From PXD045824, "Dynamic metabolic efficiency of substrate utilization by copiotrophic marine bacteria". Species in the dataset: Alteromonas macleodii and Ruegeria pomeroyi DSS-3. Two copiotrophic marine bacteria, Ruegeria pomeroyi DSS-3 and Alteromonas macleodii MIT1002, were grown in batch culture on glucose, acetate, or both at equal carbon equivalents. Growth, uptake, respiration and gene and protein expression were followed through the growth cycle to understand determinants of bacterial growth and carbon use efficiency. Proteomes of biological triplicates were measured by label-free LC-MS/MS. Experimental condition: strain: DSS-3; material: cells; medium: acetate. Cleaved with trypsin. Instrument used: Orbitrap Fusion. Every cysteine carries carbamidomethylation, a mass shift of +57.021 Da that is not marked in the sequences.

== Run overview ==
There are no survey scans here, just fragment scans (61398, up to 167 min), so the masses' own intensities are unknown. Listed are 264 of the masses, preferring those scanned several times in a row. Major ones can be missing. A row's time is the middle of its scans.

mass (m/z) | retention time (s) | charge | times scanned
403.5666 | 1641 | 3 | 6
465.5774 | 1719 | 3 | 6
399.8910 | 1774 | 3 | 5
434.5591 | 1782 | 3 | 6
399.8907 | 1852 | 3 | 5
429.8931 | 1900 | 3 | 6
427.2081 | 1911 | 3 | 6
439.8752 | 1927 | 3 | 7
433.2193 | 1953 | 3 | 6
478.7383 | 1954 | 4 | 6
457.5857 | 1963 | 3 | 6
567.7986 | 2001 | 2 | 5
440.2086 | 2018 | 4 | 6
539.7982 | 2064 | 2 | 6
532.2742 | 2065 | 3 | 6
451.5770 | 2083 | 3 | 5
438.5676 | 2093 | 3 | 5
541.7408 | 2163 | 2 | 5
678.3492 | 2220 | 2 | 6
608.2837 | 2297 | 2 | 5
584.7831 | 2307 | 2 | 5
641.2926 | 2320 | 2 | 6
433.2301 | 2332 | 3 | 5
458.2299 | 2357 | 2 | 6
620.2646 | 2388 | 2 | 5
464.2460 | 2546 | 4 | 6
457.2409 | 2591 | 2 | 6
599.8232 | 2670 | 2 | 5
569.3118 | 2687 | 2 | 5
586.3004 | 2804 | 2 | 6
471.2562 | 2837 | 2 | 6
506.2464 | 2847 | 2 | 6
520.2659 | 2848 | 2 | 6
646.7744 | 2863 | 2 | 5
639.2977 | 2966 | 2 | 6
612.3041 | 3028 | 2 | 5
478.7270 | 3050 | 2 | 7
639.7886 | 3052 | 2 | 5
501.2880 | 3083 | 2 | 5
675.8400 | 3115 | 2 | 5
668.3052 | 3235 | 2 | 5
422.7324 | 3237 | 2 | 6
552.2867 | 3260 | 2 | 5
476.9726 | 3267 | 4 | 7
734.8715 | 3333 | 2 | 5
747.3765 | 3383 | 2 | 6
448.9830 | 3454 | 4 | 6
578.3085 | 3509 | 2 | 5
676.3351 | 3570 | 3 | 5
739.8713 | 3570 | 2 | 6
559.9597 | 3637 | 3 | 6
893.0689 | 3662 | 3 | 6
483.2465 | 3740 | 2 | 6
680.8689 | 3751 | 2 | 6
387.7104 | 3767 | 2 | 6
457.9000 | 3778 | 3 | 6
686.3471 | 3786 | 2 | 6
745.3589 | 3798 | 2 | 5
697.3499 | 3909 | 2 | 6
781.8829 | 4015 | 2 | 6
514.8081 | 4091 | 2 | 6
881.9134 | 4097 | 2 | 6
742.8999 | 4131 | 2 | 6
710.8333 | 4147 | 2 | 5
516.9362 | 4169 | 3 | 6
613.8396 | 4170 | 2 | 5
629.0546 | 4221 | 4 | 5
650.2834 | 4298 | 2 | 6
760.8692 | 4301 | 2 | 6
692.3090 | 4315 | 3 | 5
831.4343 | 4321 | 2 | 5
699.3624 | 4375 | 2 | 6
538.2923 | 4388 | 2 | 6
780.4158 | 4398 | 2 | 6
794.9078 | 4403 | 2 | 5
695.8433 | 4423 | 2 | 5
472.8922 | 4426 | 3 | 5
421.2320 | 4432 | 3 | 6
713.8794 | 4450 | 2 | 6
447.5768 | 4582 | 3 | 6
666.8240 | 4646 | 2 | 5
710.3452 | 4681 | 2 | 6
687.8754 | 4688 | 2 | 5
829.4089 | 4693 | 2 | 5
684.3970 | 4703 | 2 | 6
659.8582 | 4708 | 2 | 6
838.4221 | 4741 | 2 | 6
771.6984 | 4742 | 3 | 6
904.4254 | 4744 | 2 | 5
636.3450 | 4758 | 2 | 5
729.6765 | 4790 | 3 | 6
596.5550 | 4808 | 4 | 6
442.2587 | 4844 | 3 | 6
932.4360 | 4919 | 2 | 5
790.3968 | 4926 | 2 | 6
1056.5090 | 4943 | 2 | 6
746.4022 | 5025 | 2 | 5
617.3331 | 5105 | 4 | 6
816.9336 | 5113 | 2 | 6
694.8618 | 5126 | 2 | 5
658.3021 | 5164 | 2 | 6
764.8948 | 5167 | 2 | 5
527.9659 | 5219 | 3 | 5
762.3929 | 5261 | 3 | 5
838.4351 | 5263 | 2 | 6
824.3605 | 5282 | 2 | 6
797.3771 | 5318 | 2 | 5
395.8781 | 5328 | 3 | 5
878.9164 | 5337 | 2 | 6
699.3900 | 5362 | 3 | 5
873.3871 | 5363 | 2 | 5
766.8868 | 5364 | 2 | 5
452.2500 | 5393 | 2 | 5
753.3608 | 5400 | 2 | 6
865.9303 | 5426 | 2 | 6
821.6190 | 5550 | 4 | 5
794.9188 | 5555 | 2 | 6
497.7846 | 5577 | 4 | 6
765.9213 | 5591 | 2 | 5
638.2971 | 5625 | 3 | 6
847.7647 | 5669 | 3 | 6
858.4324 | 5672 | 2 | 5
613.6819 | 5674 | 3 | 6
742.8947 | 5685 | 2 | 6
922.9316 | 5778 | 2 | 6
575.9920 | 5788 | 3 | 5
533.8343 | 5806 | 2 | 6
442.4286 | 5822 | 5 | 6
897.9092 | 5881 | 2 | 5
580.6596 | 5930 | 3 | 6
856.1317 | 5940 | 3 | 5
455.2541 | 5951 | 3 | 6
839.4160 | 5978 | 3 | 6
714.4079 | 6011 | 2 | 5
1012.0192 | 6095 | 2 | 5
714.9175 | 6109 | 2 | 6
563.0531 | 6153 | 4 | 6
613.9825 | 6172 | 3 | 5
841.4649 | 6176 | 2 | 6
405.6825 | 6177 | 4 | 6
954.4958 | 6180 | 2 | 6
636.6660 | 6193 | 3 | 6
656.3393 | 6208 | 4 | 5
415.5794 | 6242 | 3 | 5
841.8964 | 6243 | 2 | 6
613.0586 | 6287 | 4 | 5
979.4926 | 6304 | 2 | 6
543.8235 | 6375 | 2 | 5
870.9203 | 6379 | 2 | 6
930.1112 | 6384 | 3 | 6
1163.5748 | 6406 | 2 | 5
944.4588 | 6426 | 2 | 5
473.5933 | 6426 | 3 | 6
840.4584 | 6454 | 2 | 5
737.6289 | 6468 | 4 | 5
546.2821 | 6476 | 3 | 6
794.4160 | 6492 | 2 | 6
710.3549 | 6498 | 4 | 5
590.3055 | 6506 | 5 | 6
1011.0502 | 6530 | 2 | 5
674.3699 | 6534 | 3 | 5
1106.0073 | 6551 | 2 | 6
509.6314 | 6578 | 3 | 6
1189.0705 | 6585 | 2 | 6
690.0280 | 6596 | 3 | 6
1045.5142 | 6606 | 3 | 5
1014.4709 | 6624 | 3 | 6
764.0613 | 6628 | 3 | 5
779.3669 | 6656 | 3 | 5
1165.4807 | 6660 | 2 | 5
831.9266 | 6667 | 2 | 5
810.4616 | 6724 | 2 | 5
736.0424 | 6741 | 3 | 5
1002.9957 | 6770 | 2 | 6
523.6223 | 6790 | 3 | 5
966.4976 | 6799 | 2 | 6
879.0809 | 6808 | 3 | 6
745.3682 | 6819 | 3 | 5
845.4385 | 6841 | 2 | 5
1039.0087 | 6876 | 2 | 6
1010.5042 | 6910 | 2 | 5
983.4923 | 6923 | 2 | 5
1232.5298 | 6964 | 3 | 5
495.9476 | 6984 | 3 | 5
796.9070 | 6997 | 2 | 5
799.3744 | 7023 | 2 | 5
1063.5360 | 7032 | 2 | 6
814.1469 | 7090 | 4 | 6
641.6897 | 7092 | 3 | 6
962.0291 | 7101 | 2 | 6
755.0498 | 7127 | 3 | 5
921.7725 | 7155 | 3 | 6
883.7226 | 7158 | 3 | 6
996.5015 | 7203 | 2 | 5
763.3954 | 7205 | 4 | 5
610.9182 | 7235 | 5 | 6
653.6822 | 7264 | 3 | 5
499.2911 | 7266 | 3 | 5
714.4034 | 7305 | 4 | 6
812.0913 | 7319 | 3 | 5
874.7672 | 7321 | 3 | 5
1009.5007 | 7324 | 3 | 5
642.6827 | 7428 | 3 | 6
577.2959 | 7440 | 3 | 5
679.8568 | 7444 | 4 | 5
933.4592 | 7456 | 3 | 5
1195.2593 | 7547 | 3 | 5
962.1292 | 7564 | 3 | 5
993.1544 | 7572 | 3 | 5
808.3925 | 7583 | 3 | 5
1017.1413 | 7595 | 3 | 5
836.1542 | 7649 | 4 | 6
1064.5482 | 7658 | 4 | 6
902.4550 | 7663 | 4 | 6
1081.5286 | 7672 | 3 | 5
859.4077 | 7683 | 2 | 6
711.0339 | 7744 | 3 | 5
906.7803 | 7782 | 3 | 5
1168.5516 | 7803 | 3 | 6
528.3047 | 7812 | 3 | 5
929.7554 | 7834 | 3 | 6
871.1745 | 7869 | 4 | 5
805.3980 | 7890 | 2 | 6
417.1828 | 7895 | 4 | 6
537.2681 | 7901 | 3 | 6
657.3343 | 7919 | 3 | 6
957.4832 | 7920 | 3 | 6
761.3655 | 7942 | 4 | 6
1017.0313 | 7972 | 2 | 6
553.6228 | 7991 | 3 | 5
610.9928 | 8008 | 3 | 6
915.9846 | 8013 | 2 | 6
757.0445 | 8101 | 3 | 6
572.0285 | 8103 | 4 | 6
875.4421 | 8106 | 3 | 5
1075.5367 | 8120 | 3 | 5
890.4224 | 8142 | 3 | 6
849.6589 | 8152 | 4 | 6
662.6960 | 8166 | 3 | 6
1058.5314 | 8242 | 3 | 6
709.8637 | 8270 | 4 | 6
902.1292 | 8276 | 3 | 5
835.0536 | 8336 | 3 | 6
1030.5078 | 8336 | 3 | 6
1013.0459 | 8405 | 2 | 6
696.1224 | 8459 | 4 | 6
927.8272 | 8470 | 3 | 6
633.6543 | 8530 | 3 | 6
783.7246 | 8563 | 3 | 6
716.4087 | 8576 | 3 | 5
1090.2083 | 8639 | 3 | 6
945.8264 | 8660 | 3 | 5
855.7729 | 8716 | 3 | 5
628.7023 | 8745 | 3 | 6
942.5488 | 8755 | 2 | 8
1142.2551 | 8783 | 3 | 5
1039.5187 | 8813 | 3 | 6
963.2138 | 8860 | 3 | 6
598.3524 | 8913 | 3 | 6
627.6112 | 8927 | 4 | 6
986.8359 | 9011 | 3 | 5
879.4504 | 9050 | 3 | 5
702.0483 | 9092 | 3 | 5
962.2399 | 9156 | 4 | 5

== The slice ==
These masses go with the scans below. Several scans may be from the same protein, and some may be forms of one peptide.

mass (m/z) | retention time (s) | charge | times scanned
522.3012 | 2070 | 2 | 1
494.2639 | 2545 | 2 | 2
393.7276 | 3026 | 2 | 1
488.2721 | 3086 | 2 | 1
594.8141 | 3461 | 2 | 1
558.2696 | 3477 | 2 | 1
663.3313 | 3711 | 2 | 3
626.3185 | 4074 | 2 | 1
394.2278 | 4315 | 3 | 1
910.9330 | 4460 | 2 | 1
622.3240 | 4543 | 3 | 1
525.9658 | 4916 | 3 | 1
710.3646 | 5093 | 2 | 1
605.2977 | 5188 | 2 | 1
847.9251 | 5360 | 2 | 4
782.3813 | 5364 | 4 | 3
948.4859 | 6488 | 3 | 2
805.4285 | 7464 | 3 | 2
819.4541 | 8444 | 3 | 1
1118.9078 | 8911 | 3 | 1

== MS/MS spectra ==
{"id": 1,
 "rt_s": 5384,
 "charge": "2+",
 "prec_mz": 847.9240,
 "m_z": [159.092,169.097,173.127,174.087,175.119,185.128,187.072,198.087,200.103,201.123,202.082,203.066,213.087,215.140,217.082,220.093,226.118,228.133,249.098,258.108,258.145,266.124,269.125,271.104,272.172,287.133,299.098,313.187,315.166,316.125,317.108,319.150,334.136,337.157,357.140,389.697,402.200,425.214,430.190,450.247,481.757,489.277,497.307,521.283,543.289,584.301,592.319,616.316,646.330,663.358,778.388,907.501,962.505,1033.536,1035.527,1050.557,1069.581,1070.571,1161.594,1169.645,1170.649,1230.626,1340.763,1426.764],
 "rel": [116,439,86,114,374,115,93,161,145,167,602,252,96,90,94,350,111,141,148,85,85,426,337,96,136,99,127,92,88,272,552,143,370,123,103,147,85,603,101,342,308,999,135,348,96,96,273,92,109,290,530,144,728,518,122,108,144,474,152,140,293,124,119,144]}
Likeliest peptide: HQAIAAADALAQSLNSN
Confidence: very strong
From: Mitochondrial inner membrane protein (SPO3852, Q5LLR9)
Marked peaks:
- 173.127: internal SL-CO
- 185.128: internal AI
- 187.072: internal AD
- 200.103: internal QA
- 201.123: internal SL
- 202.082: y2-H2O
- 203.066: y2-NH3
- 220.093: y2
- 228.133: internal LN
- 249.098: b2-NH3
- 258.108: internal AAD
- 266.124: b2
- 269.125: internal AQS-H2O
- 287.133: internal AQS
- 313.187: internal QAI
- 315.166: internal SLN
- 316.125: y3-H2O
- 317.108: y3-NH3
- 319.150: b3-H2O
- 334.136: y3
- 389.697: b8++
- 402.200: internal SLNS
- 425.214: b9++
- 430.190: y4-NH3
- 450.247: b4
- 481.757: b10++
- 521.283: b5
- 592.319: b6
- 646.330: b7-NH3
- 663.358: b7
- 778.388: b8
- 962.505: b10
- 1033.536: b11
- 1161.594: b12
- 1230.626: b13-H2O

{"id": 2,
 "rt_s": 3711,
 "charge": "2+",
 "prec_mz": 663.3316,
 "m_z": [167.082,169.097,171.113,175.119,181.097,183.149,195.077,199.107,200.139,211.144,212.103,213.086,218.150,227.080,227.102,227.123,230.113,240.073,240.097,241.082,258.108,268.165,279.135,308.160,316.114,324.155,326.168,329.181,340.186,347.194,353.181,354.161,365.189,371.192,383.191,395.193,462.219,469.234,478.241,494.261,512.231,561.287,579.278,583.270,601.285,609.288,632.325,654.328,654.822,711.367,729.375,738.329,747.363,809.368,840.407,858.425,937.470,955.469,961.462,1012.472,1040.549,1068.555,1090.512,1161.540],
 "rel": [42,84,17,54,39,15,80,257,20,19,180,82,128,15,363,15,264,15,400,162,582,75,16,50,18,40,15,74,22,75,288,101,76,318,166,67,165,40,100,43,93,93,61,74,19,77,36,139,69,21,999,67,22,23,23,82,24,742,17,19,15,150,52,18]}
Likeliest peptide: QELPEPAVDEAK
Confidence: very strong
From: Mitochondrial inner membrane protein (SPO3852, Q5LLR9)
Marked peaks:
- 169.097: internal PA
- 171.113: internal AV
- 183.149: internal LP-CO
- 199.107: internal PE-CO
- 200.139: y2-H2O
- 211.144: internal LP
- 218.150: y2
- 227.102: internal PE
- 230.113: a2
- 240.097: b2-H2O
- 241.082: b2-NH3
- 258.108: b2
- 268.165: internal PAV
- 316.114: internal DEA
- 324.155: internal PEP
- 329.181: y3-H2O
- 340.186: internal ELP
- 347.194: y3
- 353.181: b3-H2O
- 354.161: b3-NH3
- 365.189: y7++
- 371.192: b3
- 383.191: internal PAVD
- 395.193: internal PEPA
- 462.219: y4
- 469.234: y9-H2O++
- 478.241: y9++
- 494.261: internal PEPAV
- 512.231: internal PAVDE
- 561.287: y5
- 579.278: b5-H2O
- 583.270: internal PAVDEA
- 609.288: internal PEPAVD
- 632.325: y6
- 654.328: precursor-H2O++
- 654.822: precursor-NH3++
- 711.367: y7-H2O
- 729.375: y7
- 747.363: b7-H2O
- 840.407: y8-H2O
- 858.425: y8
- 937.470: y9-H2O
- 955.469: y9
- 961.462: b9-H2O
- 1068.555: y10
- 1090.512: b10-H2O
- 1161.540: b11-H2O

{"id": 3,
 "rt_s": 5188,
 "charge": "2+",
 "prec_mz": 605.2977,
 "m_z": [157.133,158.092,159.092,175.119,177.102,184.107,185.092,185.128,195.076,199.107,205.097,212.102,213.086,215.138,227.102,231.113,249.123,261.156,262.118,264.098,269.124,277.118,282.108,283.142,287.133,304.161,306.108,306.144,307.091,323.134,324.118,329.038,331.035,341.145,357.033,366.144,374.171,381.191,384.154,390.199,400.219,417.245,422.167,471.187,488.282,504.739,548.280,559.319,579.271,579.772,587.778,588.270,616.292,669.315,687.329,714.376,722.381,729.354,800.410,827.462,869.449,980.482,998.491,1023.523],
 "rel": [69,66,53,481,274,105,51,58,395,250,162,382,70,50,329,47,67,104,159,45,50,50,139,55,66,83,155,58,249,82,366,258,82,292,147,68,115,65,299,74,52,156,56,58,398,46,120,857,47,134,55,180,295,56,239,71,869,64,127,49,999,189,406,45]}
Likeliest peptide: NPEFYAALER
Confidence: very strong
From: Transglycosylase SLT domain-containing protein (SPO2296, Q5LR36)
Marked peaks:
- 157.133: internal AL-CO
- 158.092: y1-NH3
- 175.119: y1
- 184.107: a2
- 185.128: internal AL
- 195.076: b2-NH3
- 199.107: internal PE-CO
- 212.102: b2
- 227.102: internal PE
- 249.123: internal EF-CO
- 277.118: internal EF
- 287.133: y2-NH3
- 304.161: y2
- 306.144: internal YAA
- 323.134: b3-H2O
- 324.118: b3-NH3
- 341.145: b3
- 374.171: internal PEF
- 400.219: y3-NH3
- 417.245: y3
- 471.187: b4-NH3
- 488.282: y4
- 548.280: y9++
- 559.319: y5
- 722.381: y6
- 869.449: y7
- 980.482: y8-H2O
- 998.491: y8
Probable co-eluting peptide: GFGFIAPEEGGK, 2+, precursor 604.80. Ions: b2 205.097, y3 261.156, b3 262.118, y4 390.199, y6 616.292, y7 687.329, y8 800.410

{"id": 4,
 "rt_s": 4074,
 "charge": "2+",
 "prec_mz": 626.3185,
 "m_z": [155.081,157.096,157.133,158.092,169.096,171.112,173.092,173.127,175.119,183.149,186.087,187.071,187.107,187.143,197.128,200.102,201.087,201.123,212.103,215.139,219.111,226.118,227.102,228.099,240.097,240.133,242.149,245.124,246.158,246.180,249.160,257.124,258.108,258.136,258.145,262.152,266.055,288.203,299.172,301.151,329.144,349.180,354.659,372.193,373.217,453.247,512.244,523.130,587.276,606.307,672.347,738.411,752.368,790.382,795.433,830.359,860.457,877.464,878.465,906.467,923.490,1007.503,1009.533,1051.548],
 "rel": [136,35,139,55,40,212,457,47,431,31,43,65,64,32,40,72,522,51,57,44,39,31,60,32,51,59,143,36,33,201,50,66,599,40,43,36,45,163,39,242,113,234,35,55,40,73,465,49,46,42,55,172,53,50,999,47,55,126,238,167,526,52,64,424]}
Likeliest peptide: AEGAQGLLYSSR
Confidence: very strong
From: RES domain-containing protein (SPO0902, Q5LV00)
Marked peaks:
- 158.092: y1-NH3
- 171.112: internal GL
- 173.092: a2
- 175.119: y1
- 186.087: internal QG
- 187.071: internal EG
- 200.102: internal AQ
- 201.087: b2
- 240.097: b3-H2O
- 245.124: y2-NH3
- 257.124: internal GAQ
- 258.108: b3
- 262.152: y2
- 299.172: internal QGL
- 301.151: a4
- 329.144: b4
- 349.180: y3
- 453.247: y8-H2O++
- 512.244: y4
- 738.411: y6
- 795.433: y7
- 906.467: y8-NH3
- 923.490: y8
- 1051.548: y10

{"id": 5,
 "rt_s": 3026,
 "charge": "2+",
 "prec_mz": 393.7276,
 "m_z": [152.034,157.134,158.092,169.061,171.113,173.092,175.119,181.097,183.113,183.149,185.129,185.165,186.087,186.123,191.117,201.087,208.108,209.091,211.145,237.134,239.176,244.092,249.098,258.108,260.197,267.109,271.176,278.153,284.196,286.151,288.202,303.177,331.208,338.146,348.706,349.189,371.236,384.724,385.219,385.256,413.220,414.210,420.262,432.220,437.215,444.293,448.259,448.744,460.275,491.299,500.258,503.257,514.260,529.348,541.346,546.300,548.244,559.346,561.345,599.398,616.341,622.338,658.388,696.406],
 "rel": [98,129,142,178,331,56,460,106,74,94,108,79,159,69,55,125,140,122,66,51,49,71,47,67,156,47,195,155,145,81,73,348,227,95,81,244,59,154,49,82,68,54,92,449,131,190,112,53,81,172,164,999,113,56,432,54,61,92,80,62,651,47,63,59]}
Likeliest peptide: GLLAEGAR
Confidence: very strong
From: Ribosomal RNA small subunit methyltransferase A (rsmA, Q5LQN0)
Marked peaks:
- 157.134: internal LA-CO
- 158.092: y1-NH3
- 171.113: b2
- 173.092: internal AE-CO
- 175.119: y1
- 185.129: internal LA
- 201.087: internal AE
- 258.108: internal AEG
- 284.196: b3
- 286.151: y3-NH3
- 303.177: y3
- 384.724: precursor-H2O++
- 414.210: y4-H2O
- 432.220: y4
- 503.257: y5
- 616.341: y6

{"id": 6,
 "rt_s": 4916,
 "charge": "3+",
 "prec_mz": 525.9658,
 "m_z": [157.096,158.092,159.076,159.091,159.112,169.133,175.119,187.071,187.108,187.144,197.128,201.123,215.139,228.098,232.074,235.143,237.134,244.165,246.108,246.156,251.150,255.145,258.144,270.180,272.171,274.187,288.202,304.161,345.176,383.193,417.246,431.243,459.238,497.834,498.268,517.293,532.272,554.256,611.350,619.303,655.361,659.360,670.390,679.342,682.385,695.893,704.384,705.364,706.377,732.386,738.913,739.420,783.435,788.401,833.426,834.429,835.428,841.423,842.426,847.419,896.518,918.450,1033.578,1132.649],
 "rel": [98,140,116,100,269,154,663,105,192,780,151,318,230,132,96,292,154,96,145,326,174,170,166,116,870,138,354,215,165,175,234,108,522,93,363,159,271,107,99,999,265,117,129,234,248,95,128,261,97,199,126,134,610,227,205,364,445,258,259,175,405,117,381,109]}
Likeliest peptide: VSSAVVHLTALPEPR
Confidence: very strong
From: Ribosomal RNA small subunit methyltransferase A (rsmA, Q5LQN0)
Marked peaks:
- 158.092: y1-NH3
- 159.112: a2
- 175.119: y1
- 187.108: b2
- 228.098: internal SSA-H2O
- 246.108: internal SSA
- 255.145: y2-NH3
- 258.144: internal SAV
- 270.180: internal AVV
- 272.171: y2
- 345.176: b4
- 498.268: y4
- 517.293: y9++
- 611.350: y5
- 682.385: y6
- 738.913: y14++
- 739.420: y14++ 13C
- 783.435: y7
- 896.518: y8
- 1033.578: y9
- 1132.649: y10
Probable co-eluting peptide: KVCAPVADISDELR, 3+, precursor 524.94. Ions: y2 288.202, y3 417.246, b4 459.238, y4 532.272, y5 619.303, b6 655.361, y6 732.386, b8 841.423, y7 847.419, y8 918.450

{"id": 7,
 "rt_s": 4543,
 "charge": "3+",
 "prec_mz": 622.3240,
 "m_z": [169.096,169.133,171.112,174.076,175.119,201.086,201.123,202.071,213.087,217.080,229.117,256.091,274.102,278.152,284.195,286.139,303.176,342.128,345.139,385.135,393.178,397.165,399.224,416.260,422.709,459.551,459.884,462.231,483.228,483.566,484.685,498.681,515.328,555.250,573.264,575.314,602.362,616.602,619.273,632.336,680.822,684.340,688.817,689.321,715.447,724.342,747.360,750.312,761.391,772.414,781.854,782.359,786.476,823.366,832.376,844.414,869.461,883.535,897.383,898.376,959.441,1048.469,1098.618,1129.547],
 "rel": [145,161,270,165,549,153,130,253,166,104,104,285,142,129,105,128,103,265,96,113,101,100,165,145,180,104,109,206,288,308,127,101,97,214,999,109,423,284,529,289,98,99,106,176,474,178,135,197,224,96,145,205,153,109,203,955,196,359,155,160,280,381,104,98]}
Likeliest peptide: AAEVCHVSQPALSVQIR
Confidence: strong
From: Transcriptional regulator, LysR family (SPO2105, Q5LRM0)
Marked peaks:
- 175.119: y1
- 416.260: y3
- 515.328: y4
- 602.362: y5
- 715.447: y6
- 786.476: y7
- 883.535: y8
- 1098.618: y10
Probable co-eluting peptide: LGIDPDSEIGAR, 2+, precursor 621.82. Ions: b2 171.112, b3 284.195, y3 303.176, b4 399.224, y6 632.336, y7 747.360, y8 844.414, y9 959.441, y11 1129.547

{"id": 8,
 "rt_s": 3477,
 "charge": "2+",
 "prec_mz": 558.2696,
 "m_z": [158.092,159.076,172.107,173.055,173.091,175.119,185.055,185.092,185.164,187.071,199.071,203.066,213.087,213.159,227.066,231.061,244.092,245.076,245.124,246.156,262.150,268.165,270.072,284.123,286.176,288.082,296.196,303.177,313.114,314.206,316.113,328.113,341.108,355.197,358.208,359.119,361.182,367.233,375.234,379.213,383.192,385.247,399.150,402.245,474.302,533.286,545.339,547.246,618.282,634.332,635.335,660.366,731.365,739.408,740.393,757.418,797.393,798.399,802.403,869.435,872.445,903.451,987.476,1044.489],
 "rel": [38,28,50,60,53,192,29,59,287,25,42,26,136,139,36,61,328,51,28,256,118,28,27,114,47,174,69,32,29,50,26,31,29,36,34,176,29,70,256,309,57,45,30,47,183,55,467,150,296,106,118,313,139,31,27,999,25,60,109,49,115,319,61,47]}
Likeliest peptide: AGDDPDAVLSR
Confidence: very strong
From: Mitochondrial inner membrane protein (SPO3852, Q5LLR9)
Marked peaks:
- 158.092: y1-NH3
- 159.076: internal DA-CO
- 173.055: internal GD
- 175.119: y1
- 185.092: internal DP-CO
- 187.071: internal DA
- 203.066: internal DD-CO
- 213.087: internal DP
- 231.061: internal DD
- 244.092: b3
- 245.124: y2-NH3
- 262.150: y2
- 284.123: internal PDA
- 288.082: internal GDD
- 328.113: internal DDP
- 341.108: b4-H2O
- 358.208: y3-NH3
- 359.119: b4
- 375.234: y3
- 379.213: y7++
- 383.192: internal PDAV
- 399.150: internal DPDA
- 474.302: y4
- 545.339: y5
- 660.366: y6
- 739.408: y7-H2O
- 740.393: y7-NH3
- 757.418: y7
- 872.445: y8
- 987.476: y9
- 1044.489: y10
Probable co-eluting peptide: VITAIAGEDAR, 2+, precursor 558.30. Ions: b2 213.159, y2 246.156, b3 314.206, y3 361.182, y5 547.246, y6 618.282, y7 731.365, y8 802.403, y9 903.451

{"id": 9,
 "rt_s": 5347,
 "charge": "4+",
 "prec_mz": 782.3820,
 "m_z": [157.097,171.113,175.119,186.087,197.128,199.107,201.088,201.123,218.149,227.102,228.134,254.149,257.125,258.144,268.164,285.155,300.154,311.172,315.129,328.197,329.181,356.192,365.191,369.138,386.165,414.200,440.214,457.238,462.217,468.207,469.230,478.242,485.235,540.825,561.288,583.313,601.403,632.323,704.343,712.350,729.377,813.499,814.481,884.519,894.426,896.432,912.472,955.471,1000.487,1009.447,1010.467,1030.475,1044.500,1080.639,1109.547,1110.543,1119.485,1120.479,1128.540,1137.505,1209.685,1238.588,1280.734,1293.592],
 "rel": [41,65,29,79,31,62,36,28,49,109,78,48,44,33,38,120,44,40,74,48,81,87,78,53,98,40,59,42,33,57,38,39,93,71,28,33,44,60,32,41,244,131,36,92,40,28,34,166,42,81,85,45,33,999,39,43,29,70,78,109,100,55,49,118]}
Relative to scan 2, the neutral mass is about 1800.85 Da heavier. Shared peaks include that scan's y2, y4, y5, y6, y7, y7++, y9 and y9++.
Likeliest peptide: KDPELETVTDPMSETKQELPEPAVDEAK
Confidence: strong
From: Mitochondrial inner membrane protein (SPO3852, Q5LLR9)
Marked peaks:
- 201.123: y2-NH3
- 218.149: y2
- 227.102: b2-NH3
- 268.164: internal PAV
- 329.181: y3-H2O
- 365.191: y7++
- 462.217: y4
- 469.230: y9-H2O++
- 478.242: y9++
- 561.288: y5
- 583.313: b5
- 632.323: y6
- 712.350: b6
- 729.377: y7
- 912.472: b8
- 955.471: y9
- 1128.540: b10
Probable co-eluting peptide: VANAEPVAPDLVLTR, 2+, precursor 782.94. Ions: b2 171.113, y1 175.119, b3 285.155, b4 356.192, b5 485.235, y5 601.403, y8 884.519, y10 1080.639, y11 1209.685

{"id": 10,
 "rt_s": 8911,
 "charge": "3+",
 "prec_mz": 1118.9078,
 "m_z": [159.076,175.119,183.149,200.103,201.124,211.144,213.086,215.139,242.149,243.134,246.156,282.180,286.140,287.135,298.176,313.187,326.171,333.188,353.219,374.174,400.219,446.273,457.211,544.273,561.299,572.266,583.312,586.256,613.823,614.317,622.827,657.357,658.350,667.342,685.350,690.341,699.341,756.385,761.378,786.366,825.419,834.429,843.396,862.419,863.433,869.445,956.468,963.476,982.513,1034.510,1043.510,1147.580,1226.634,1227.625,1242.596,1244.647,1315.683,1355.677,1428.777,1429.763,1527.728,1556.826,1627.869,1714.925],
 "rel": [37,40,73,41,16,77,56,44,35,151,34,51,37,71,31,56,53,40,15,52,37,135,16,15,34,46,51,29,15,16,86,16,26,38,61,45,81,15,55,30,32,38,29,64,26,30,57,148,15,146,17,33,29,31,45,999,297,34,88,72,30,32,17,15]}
Likeliest peptide: IEMPDISGLSAQLGDLSAQLAPLATTAEDLSAR
Confidence: very strong
From: Mitochondrial inner membrane protein (SPO3852, Q5LLR9)
Marked peaks:
- 159.076: internal SA
- 175.119: y1
- 183.149: internal PL-CO
- 200.103: internal AQ
- 201.124: internal IS
- 211.144: internal PL
- 213.086: internal PD
- 215.139: a2
- 242.149: internal QL
- 243.134: b2
- 246.156: y2
- 282.180: internal LAP
- 286.140: internal LGD
- 287.135: internal SAQ
- 313.187: internal AQL
- 326.171: internal PDI
- 333.188: y3
- 353.219: internal APLA
- 374.174: b3
- 400.219: internal LSAQ
- 446.273: y4
- 457.211: internal MPDI
- 544.273: y5-NH3
- 561.299: y5
- 583.312: internal PDISGL
- 586.256: b5
- 613.823: y12-H2O++
- 614.317: y12-NH3++
- 622.827: y12++
- 658.350: y13++
- 690.341: y6
- 699.341: b6
- 761.378: y7
- 786.366: b7
- 843.396: b8
- 862.419: y8
- 956.468: b9
- 963.476: y9
- 1034.510: y10
- 1043.510: b10
- 1147.580: y11
- 1226.634: y12-H2O
- 1227.625: y12-NH3
- 1242.596: b12
- 1244.647: y12
- 1315.683: y13
- 1355.677: b13
- 1428.777: y14
- 1527.728: b15
- 1556.826: y15
- 1627.869: y16
- 1714.925: y17

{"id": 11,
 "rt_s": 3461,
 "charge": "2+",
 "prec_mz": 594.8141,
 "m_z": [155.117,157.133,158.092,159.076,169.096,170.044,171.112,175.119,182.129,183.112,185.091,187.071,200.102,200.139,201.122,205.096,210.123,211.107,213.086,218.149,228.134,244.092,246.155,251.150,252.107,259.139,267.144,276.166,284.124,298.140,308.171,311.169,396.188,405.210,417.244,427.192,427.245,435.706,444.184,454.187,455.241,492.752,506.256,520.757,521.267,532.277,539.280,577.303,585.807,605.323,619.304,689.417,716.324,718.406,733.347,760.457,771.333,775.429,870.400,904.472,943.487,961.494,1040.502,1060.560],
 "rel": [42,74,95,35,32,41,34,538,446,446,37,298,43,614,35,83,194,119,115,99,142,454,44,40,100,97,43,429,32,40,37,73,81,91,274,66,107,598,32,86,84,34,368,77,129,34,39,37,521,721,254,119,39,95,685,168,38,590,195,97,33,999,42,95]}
Likeliest peptide: QVGEGIVTETR
Confidence: very strong
From: Transcriptional regulator, LysR family (SPO2105, Q5LRM0)
Marked peaks:
- 158.092: y1-NH3
- 159.076: internal GE-CO
- 171.112: internal GI
- 175.119: y1
- 183.112: internal VT-H2O
- 187.071: internal GE
- 200.139: a2
- 201.122: internal VT
- 210.123: b2-H2O
- 211.107: b2-NH3
- 228.134: b2
- 244.092: internal GEG
- 259.139: y2-NH3
- 267.144: b3-H2O
- 276.166: y2
- 396.188: b4-H2O
- 405.210: y3
- 454.187: b5-NH3
- 506.256: y4
- 585.807: precursor-H2O++
- 605.323: y5
- 718.406: y6
- 775.429: y7
- 904.472: y8
- 943.487: y9-H2O
- 961.494: y9
- 1060.560: y10
Probable co-eluting peptide: FGLHNSDIER, 2+, precursor 594.29. Ions: b2 205.096, y3 417.244, b4 455.241, y5 619.304, y6 733.347, y7 870.400

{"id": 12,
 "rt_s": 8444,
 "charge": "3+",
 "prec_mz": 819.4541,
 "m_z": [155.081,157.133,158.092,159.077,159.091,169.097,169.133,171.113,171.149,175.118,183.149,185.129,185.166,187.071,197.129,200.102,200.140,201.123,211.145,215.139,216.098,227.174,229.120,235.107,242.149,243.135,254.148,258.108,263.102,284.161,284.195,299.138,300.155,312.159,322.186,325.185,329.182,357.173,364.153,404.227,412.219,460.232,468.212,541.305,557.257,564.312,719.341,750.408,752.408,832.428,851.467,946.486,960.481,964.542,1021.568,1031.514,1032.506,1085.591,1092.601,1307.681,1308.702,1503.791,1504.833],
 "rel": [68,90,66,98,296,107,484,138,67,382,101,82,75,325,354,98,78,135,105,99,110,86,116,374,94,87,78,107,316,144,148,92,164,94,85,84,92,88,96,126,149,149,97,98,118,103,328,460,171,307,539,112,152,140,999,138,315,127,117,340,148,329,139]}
Likeliest peptide: GELDAAVLALPVSQAGLTSVELFR
Confidence: very strong
From: Transcriptional regulator, LysR family (SPO2105, Q5LRM0)
Marked peaks:
- 158.092: y1-NH3
- 159.077: a2
- 175.118: y1
- 187.071: b2
- 242.149: internal AAV
- 258.108: internal DAA
- 284.161: internal PVS
- 284.195: internal AVL
- 300.155: b3
- 322.186: y2
- 357.173: internal DAAV
- 412.219: internal PVSQ
- 468.212: b5-H2O
- 557.257: b6
- 564.312: y4
- 750.408: y6
- 752.408: y14++
- 851.467: y7
- 964.542: y8
- 1021.568: y9
- 1092.601: y10
- 1307.681: y12
- 1503.791: y14

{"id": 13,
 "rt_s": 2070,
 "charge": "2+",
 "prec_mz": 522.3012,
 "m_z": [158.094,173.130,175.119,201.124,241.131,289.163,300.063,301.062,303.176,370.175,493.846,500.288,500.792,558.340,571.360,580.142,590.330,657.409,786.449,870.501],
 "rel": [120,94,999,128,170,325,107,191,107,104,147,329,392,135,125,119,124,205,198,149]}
Likeliest peptide: TREVLAAQR
Confidence: very strong
From: Mitochondrial inner membrane protein (SPO3852, Q5LLR9)
Marked peaks:
- 158.094: y1-NH3
- 175.119: y1
- 241.131: b2-NH3
- 303.176: y2
- 370.175: b3-NH3
- 558.340: y5
- 657.409: y6
- 786.449: y7

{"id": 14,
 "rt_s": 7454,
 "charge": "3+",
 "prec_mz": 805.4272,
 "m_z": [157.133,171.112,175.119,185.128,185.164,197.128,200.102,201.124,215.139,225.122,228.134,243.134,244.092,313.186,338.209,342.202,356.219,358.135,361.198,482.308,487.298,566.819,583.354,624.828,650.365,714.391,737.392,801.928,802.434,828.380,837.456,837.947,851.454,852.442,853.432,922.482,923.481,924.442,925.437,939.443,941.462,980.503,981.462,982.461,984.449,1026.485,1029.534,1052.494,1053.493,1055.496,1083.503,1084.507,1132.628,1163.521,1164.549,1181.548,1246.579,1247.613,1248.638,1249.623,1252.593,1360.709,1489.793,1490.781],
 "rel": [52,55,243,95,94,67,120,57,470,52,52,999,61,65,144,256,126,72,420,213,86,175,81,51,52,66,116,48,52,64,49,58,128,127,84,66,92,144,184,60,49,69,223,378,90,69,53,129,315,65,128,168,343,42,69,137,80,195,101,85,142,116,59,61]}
Likeliest peptide: LEVINGDALEIDPLAHMTPPIR
Confidence: very strong
From: Ribosomal RNA small subunit methyltransferase A (rsmA, Q5LQN0)
Marked peaks:
- 175.119: y1
- 215.139: a2
- 225.122: b2-H2O
- 243.134: b2
- 244.092: internal GDA
- 338.209: internal LEI-H2O
- 342.202: b3
- 356.219: internal LEI
- 358.135: internal NGDA
- 482.308: y4
- 566.819: y10++
- 583.354: y5
- 714.391: y6
- 801.928: y14++
- 802.434: y14++ 13C
- 837.456: y15++
- 851.454: y7
- 922.482: y8
- 923.481: y17++
- 980.503: y18++
- 1132.628: y10
- 1489.793: y13
Probable co-eluting peptide: GLYSDTVDSILYGSSDSYAQLR, 3+, precursor 804.05. Ions: b2 171.112, y4 487.298, y5 650.365, y6 737.392, y9 1026.485, y10 1083.503

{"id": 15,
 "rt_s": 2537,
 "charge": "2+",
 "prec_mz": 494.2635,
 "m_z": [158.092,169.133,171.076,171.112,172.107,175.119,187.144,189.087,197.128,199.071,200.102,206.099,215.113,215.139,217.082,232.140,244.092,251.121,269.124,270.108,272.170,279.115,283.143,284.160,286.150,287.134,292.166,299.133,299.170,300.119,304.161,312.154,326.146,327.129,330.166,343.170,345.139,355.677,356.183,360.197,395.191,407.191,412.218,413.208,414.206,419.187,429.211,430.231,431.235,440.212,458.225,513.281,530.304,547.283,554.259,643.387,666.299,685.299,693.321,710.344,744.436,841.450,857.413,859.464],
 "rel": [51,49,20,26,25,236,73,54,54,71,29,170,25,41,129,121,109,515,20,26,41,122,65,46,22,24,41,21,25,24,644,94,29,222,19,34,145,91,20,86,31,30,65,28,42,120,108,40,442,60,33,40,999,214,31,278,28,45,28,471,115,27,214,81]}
Likeliest peptide: GADTIVAQGR
Confidence: very strong
From: Transglycosylase SLT domain-containing protein (SPO2296, Q5LR36)
Marked peaks:
- 158.092: y1-NH3
- 171.112: internal VA
- 172.107: internal AQ-CO
- 175.119: y1
- 187.144: internal TI-CO
- 189.087: internal DT-CO
- 197.128: internal TI-H2O
- 199.071: internal DT-H2O
- 200.102: internal AQ
- 215.113: y2-NH3
- 215.139: internal TI
- 217.082: internal DT
- 232.140: y2
- 244.092: b3
- 299.170: internal VAQ
- 312.154: internal DTI-H2O
- 327.129: b4-H2O
- 330.166: internal DTI
- 343.170: y3-NH3
- 345.139: b4
- 360.197: y3
- 414.206: y4-NH3
- 430.231: y8++
- 431.235: y4
- 440.212: b5-H2O
- 458.225: b5
- 513.281: y5-NH3
- 530.304: y5
- 643.387: y6
- 744.436: y7
- 841.450: y8-H2O
- 859.464: y8

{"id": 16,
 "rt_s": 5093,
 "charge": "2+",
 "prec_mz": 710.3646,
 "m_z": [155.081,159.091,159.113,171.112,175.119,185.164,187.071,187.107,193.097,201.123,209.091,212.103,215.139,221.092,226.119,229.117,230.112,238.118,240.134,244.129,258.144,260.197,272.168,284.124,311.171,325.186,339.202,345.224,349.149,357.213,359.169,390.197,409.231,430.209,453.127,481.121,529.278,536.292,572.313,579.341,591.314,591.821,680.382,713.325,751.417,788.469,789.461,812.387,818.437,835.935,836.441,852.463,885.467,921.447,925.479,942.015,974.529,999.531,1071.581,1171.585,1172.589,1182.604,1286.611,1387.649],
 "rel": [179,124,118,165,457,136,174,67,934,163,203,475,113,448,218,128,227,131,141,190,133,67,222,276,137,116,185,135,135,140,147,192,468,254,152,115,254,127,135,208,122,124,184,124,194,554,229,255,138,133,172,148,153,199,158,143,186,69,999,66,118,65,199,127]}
Likeliest peptide: GYQPGEPNFAVIK
Confidence: strong
From: Transglycosylase SLT domain-containing protein (SPO2296, Q5LR36)
Marked peaks:
- 193.097: a2
- 221.092: b2
- 260.197: y2
- 284.124: internal PGE
- 349.149: b3
- 359.169: internal PNF
- 430.209: internal PNFA
- 529.278: internal PNFAV
- 536.292: y10++
- 591.314: y11-H2O++
- 591.821: y11-H2O++ 13C
- 788.469: y7
- 974.529: y9
- 1071.581: y10
- 1182.604: y11-NH3

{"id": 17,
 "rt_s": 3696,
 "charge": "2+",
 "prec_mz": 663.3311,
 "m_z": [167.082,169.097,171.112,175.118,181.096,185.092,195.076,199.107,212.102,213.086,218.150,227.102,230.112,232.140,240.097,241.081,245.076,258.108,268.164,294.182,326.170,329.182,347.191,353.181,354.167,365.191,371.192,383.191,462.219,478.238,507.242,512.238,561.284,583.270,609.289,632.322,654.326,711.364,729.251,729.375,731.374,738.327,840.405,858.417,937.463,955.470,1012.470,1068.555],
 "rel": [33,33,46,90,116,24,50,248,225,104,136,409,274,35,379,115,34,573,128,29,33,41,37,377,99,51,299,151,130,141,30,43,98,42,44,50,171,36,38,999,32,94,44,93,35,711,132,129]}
The same precursor as scan 2 and at about the same time. Shared peaks include that scan's y5, y6, y7, y7++, y8, y9, y9++ and y10.
Likeliest peptide: QELPEPAVDEAK
Confidence: very strong
From: Mitochondrial inner membrane protein (SPO3852, Q5LLR9)
Marked peaks:
- 169.097: internal PA
- 171.112: internal AV
- 199.107: internal PE-CO
- 218.150: y2
- 227.102: internal PE
- 230.112: a2
- 240.097: b2-H2O
- 241.081: b2-NH3
- 245.076: internal DE
- 258.108: b2
- 268.164: internal PAV
- 329.182: y3-H2O
- 347.191: y3
- 353.181: b3-H2O
- 354.167: b3-NH3
- 365.191: y7++
- 371.192: b3
- 383.191: internal PAVD
- 462.219: y4
- 478.238: y9++
- 561.284: y5
- 583.270: internal PAVDEA
- 609.289: internal PEPAVD
- 632.322: y6
- 654.326: precursor-H2O++
- 711.364: y7-H2O
- 729.375: y7
- 840.405: y8-H2O
- 858.417: y8
- 937.463: y9-H2O
- 955.470: y9
- 1068.555: y10

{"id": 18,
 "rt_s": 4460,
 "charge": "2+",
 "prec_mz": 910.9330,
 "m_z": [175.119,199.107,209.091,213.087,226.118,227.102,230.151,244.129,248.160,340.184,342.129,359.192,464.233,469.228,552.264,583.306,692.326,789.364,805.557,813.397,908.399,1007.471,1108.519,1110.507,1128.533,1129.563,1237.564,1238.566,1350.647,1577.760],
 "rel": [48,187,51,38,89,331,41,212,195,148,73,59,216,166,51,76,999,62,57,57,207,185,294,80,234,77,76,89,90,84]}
Likeliest peptide: KDPELETVTDPMSETK as its M+1 isotope
Confidence: very strong
From: Mitochondrial inner membrane protein (SPO3852, Q5LLR9)
Marked peaks:
- 213.087: internal DP
- 226.118: b2-H2O
- 227.102: b2-NH3
- 230.151: y2-H2O
- 244.129: b2
- 248.160: y2
- 340.184: internal PEL
- 342.129: internal DPE
- 359.192: y3-H2O
- 464.233: y4
- 469.228: internal PELE
- 583.306: b5
- 692.326: y6
- 813.397: b7
- 908.399: y8
- 1007.471: y9
- 1108.519: y10
- 1128.533: b10
- 1237.564: y11
- 1238.566: y11 13C
- 1350.647: y12

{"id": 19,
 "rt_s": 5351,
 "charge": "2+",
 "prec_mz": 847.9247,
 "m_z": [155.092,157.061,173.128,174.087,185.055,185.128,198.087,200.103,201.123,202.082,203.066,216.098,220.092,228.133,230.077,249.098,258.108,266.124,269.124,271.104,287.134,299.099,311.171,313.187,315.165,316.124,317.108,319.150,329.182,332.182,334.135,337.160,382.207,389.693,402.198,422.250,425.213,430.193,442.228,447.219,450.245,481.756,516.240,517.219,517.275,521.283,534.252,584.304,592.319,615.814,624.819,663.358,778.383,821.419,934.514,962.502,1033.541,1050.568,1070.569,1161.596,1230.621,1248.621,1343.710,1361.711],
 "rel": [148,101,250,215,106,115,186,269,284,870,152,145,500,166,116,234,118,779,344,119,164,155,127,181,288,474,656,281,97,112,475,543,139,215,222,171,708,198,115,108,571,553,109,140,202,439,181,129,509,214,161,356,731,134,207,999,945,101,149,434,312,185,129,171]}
Same precursor as scan 1. Shared peaks include that scan's b8++, b9++, b10, b10++, b11, b12, y2 and y3.
Likeliest peptide: HQAIAAADALAQSLNSN
Confidence: very strong
From: Mitochondrial inner membrane protein (SPO3852, Q5LLR9)
Marked peaks:
- 173.128: internal SL-CO
- 185.128: internal AI
- 198.087: internal QS-H2O
- 200.103: internal QA
- 201.123: internal SL
- 202.082: y2-H2O
- 203.066: y2-NH3
- 216.098: internal QS
- 220.092: y2
- 228.133: internal LN
- 249.098: b2-NH3
- 258.108: internal AAD
- 266.124: b2
- 269.124: internal AQS-H2O
- 287.134: internal AQS
- 311.171: internal QSL-H2O
- 313.187: internal QAI
- 315.165: internal SLN
- 316.124: y3-H2O
- 317.108: y3-NH3
- 319.150: b3-H2O
- 329.182: internal QSL
- 334.135: y3
- 337.160: b3
- 389.693: b8++
- 402.198: internal SLNS
- 422.250: a4
- 425.213: b9++
- 430.193: y4-NH3
- 447.219: y4
- 450.245: b4
- 481.756: b10++
- 516.240: y5-H2O
- 517.219: y5-NH3
- 517.275: b11++
- 521.283: b5
- 534.252: y5
- 592.319: b6
- 615.814: b13-H2O++
- 624.819: b13++
- 663.358: b7
- 778.383: b8
- 934.514: a10
- 962.502: b10
- 1033.541: b11
- 1161.596: b12
- 1230.621: b13-H2O
- 1248.621: b13
- 1343.710: b14-H2O
- 1361.711: b14

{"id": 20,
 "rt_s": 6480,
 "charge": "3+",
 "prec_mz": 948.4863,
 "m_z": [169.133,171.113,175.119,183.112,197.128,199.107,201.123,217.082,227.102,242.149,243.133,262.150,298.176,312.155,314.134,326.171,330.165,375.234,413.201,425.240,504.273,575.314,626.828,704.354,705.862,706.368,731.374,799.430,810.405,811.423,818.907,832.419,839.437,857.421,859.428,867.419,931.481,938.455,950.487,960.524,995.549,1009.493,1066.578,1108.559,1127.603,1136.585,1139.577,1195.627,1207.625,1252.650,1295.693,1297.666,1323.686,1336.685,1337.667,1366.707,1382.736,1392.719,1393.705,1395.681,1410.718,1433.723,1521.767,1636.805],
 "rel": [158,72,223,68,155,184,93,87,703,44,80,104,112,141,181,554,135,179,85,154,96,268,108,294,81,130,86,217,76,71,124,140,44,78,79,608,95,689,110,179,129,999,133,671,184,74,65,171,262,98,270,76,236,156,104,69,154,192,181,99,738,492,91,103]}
Likeliest peptide: LSELEARPVAEGASPEVVAAYEAELSR
Confidence: very strong
From: Mitochondrial inner membrane protein (SPO3852, Q5LLR9)
Marked peaks:
- 169.133: internal PV-CO
- 171.113: internal VA
- 175.119: y1
- 183.112: b2-H2O
- 197.128: internal PV
- 199.107: internal PE-CO
- 201.123: b2
- 217.082: internal SE
- 227.102: internal PE
- 242.149: internal VAA
- 243.133: internal EL
- 262.150: y2
- 312.155: b3-H2O
- 314.134: internal SPE
- 326.171: internal PEV
- 330.165: b3
- 375.234: y3
- 413.201: internal SPEV
- 425.240: b4-H2O
- 504.273: y4
- 575.314: y5
- 626.828: b12++
- 704.354: y6
- 705.862: b14++
- 706.368: b14++ 13C
- 799.430: b7
- 818.907: b16++
- 867.419: y7
- 938.455: y8
- 995.549: b9
- 1009.493: y9
- 1066.578: b10
- 1108.559: y10
- 1136.585: y22++
- 1195.627: b11
- 1207.625: y11
- 1252.650: b12
- 1295.693: a13
- 1323.686: b13
- 1392.719: b14-H2O
- 1410.718: b14
- 1433.723: y13
- 1636.805: b16

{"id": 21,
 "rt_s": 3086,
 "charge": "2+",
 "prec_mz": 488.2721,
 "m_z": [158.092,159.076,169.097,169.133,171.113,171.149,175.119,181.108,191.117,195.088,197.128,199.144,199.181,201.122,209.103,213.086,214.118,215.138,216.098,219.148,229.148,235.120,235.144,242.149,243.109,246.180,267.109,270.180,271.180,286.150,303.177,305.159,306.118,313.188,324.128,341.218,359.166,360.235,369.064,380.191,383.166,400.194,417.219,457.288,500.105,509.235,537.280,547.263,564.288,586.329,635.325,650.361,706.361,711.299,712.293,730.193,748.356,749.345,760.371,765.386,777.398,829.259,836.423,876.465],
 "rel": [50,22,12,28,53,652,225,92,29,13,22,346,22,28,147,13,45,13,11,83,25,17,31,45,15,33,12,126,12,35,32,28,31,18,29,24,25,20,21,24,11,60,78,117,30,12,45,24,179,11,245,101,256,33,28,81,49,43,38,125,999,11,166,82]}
Likeliest peptide: VVAAAFNQR
Confidence: very strong
From: Ribosomal RNA small subunit methyltransferase A (rsmA, Q5LQN0)
Marked peaks:
- 158.092: y1-NH3
- 171.113: internal VA
- 171.149: a2
- 175.119: y1
- 199.144: b2
- 214.118: internal AAA
- 242.149: internal VAA
- 243.109: internal NQ
- 270.180: b3
- 286.150: y2-NH3
- 303.177: y2
- 313.188: internal VAAA
- 341.218: b4
- 400.194: y3-NH3
- 417.219: y3
- 547.263: y4-NH3
- 564.288: y4
- 635.325: y5
- 706.361: y6
- 760.371: y7-NH3
- 777.398: y7
- 876.465: y8

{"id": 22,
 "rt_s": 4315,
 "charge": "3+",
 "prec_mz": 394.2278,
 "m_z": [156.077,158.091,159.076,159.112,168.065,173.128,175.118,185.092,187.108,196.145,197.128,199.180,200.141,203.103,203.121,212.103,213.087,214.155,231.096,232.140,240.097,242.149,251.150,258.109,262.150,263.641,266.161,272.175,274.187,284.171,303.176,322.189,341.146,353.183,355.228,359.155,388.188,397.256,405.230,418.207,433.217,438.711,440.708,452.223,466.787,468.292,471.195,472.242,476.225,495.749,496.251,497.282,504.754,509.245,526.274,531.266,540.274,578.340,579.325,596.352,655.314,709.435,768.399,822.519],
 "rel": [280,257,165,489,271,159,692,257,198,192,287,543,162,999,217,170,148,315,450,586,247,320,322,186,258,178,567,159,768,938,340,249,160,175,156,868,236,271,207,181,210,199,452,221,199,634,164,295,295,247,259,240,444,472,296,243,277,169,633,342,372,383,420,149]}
Likeliest peptide: TEQLLQALHK
Confidence: very strong
From: Transcriptional regulator, LysR family (SPO2105, Q5LRM0)
Marked peaks:
- 203.103: a2
- 213.087: b2-H2O
- 231.096: b2
- 266.161: y2-H2O
- 284.171: y2
- 322.189: internal ALH
- 341.146: b3-H2O
- 359.155: b3
- 397.256: y3
- 468.292: y4
- 472.242: b4
- 579.325: y5-NH3
- 596.352: y5
- 709.435: y6
- 822.519: y7

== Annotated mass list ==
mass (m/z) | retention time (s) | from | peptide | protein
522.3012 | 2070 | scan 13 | TREVLAAQR | Mitochondrial inner membrane protein (Q5LLR9)
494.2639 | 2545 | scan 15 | GADTIVAQGR | Transglycosylase SLT domain-containing protein (Q5LR36)
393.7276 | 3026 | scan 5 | GLLAEGAR | rsmA
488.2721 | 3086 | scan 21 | VVAAAFNQR | rsmA
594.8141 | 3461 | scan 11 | QVGEGIVTETR | Transcriptional regulator, LysR family (Q5LRM0)
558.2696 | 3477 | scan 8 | AGDDPDAVLSR | Mitochondrial inner membrane protein (Q5LLR9)
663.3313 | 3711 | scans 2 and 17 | QELPEPAVDEAK | Mitochondrial inner membrane protein (Q5LLR9)
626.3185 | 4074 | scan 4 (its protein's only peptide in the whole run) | AEGAQGLLYSSR | RES domain-containing protein (Q5LV00) (rests on one peptide)
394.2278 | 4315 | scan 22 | TEQLLQALHK | Transcriptional regulator, LysR family (Q5LRM0)
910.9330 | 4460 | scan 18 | KDPELETVTDPMSETK as its M+1 isotope | Mitochondrial inner membrane protein (Q5LLR9)
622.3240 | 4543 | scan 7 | AAEVCHVSQPALSVQIR | Transcriptional regulator, LysR family (Q5LRM0)
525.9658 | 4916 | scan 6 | VSSAVVHLTALPEPR | rsmA
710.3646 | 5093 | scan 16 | GYQPGEPNFAVIK | Transglycosylase SLT domain-containing protein (Q5LR36)
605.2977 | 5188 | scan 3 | NPEFYAALER | Transglycosylase SLT domain-containing protein (Q5LR36)
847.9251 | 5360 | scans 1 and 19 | HQAIAAADALAQSLNSN | Mitochondrial inner membrane protein (Q5LLR9)
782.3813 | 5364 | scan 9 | KDPELETVTDPMSETKQELPEPAVDEAK | Mitochondrial inner membrane protein (Q5LLR9)
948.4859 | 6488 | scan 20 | LSELEARPVAEGASPEVVAAYEAELSR | Mitochondrial inner membrane protein (Q5LLR9)
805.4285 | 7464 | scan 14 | LEVINGDALEIDPLAHMTPPIR | rsmA
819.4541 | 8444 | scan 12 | GELDAAVLALPVSQAGLTSVELFR | Transcriptional regulator, LysR family (Q5LRM0)
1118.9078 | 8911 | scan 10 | IEMPDISGLSAQLGDLSAQLAPLATTAEDLSAR | Mitochondrial inner membrane protein (Q5LLR9)

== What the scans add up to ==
- Scans 1, 2, 8, 9, 10, 13, 17, 18, 19 and 20: 8 peptides of Mitochondrial inner membrane protein (SPO3852, Q5LLR9). These scans cover residues 23-50, 189-221, 236-271, 387-397 and 436-452 of its 452 residues.
- Scans 3, 15 and 16: 3 peptides of Transglycosylase SLT domain-containing protein (SPO2296, Q5LR36). These scans cover residues 101-110, 116-125 and 247-259 of its 280 residues.
- Scans 5, 6, 14 and 21: 4 peptides of Ribosomal RNA small subunit methyltransferase A (rsmA, Q5LQN0). These scans cover residues 64-71, 97-118, 199-213 and 224-232 of its 279 residues.
- Scans 7, 11, 12 and 22: 4 peptides of Transcriptional regulator, LysR family (SPO2105, Q5LRM0). These scans cover residues 29-45, 135-168 and 301-311 of its 321 residues.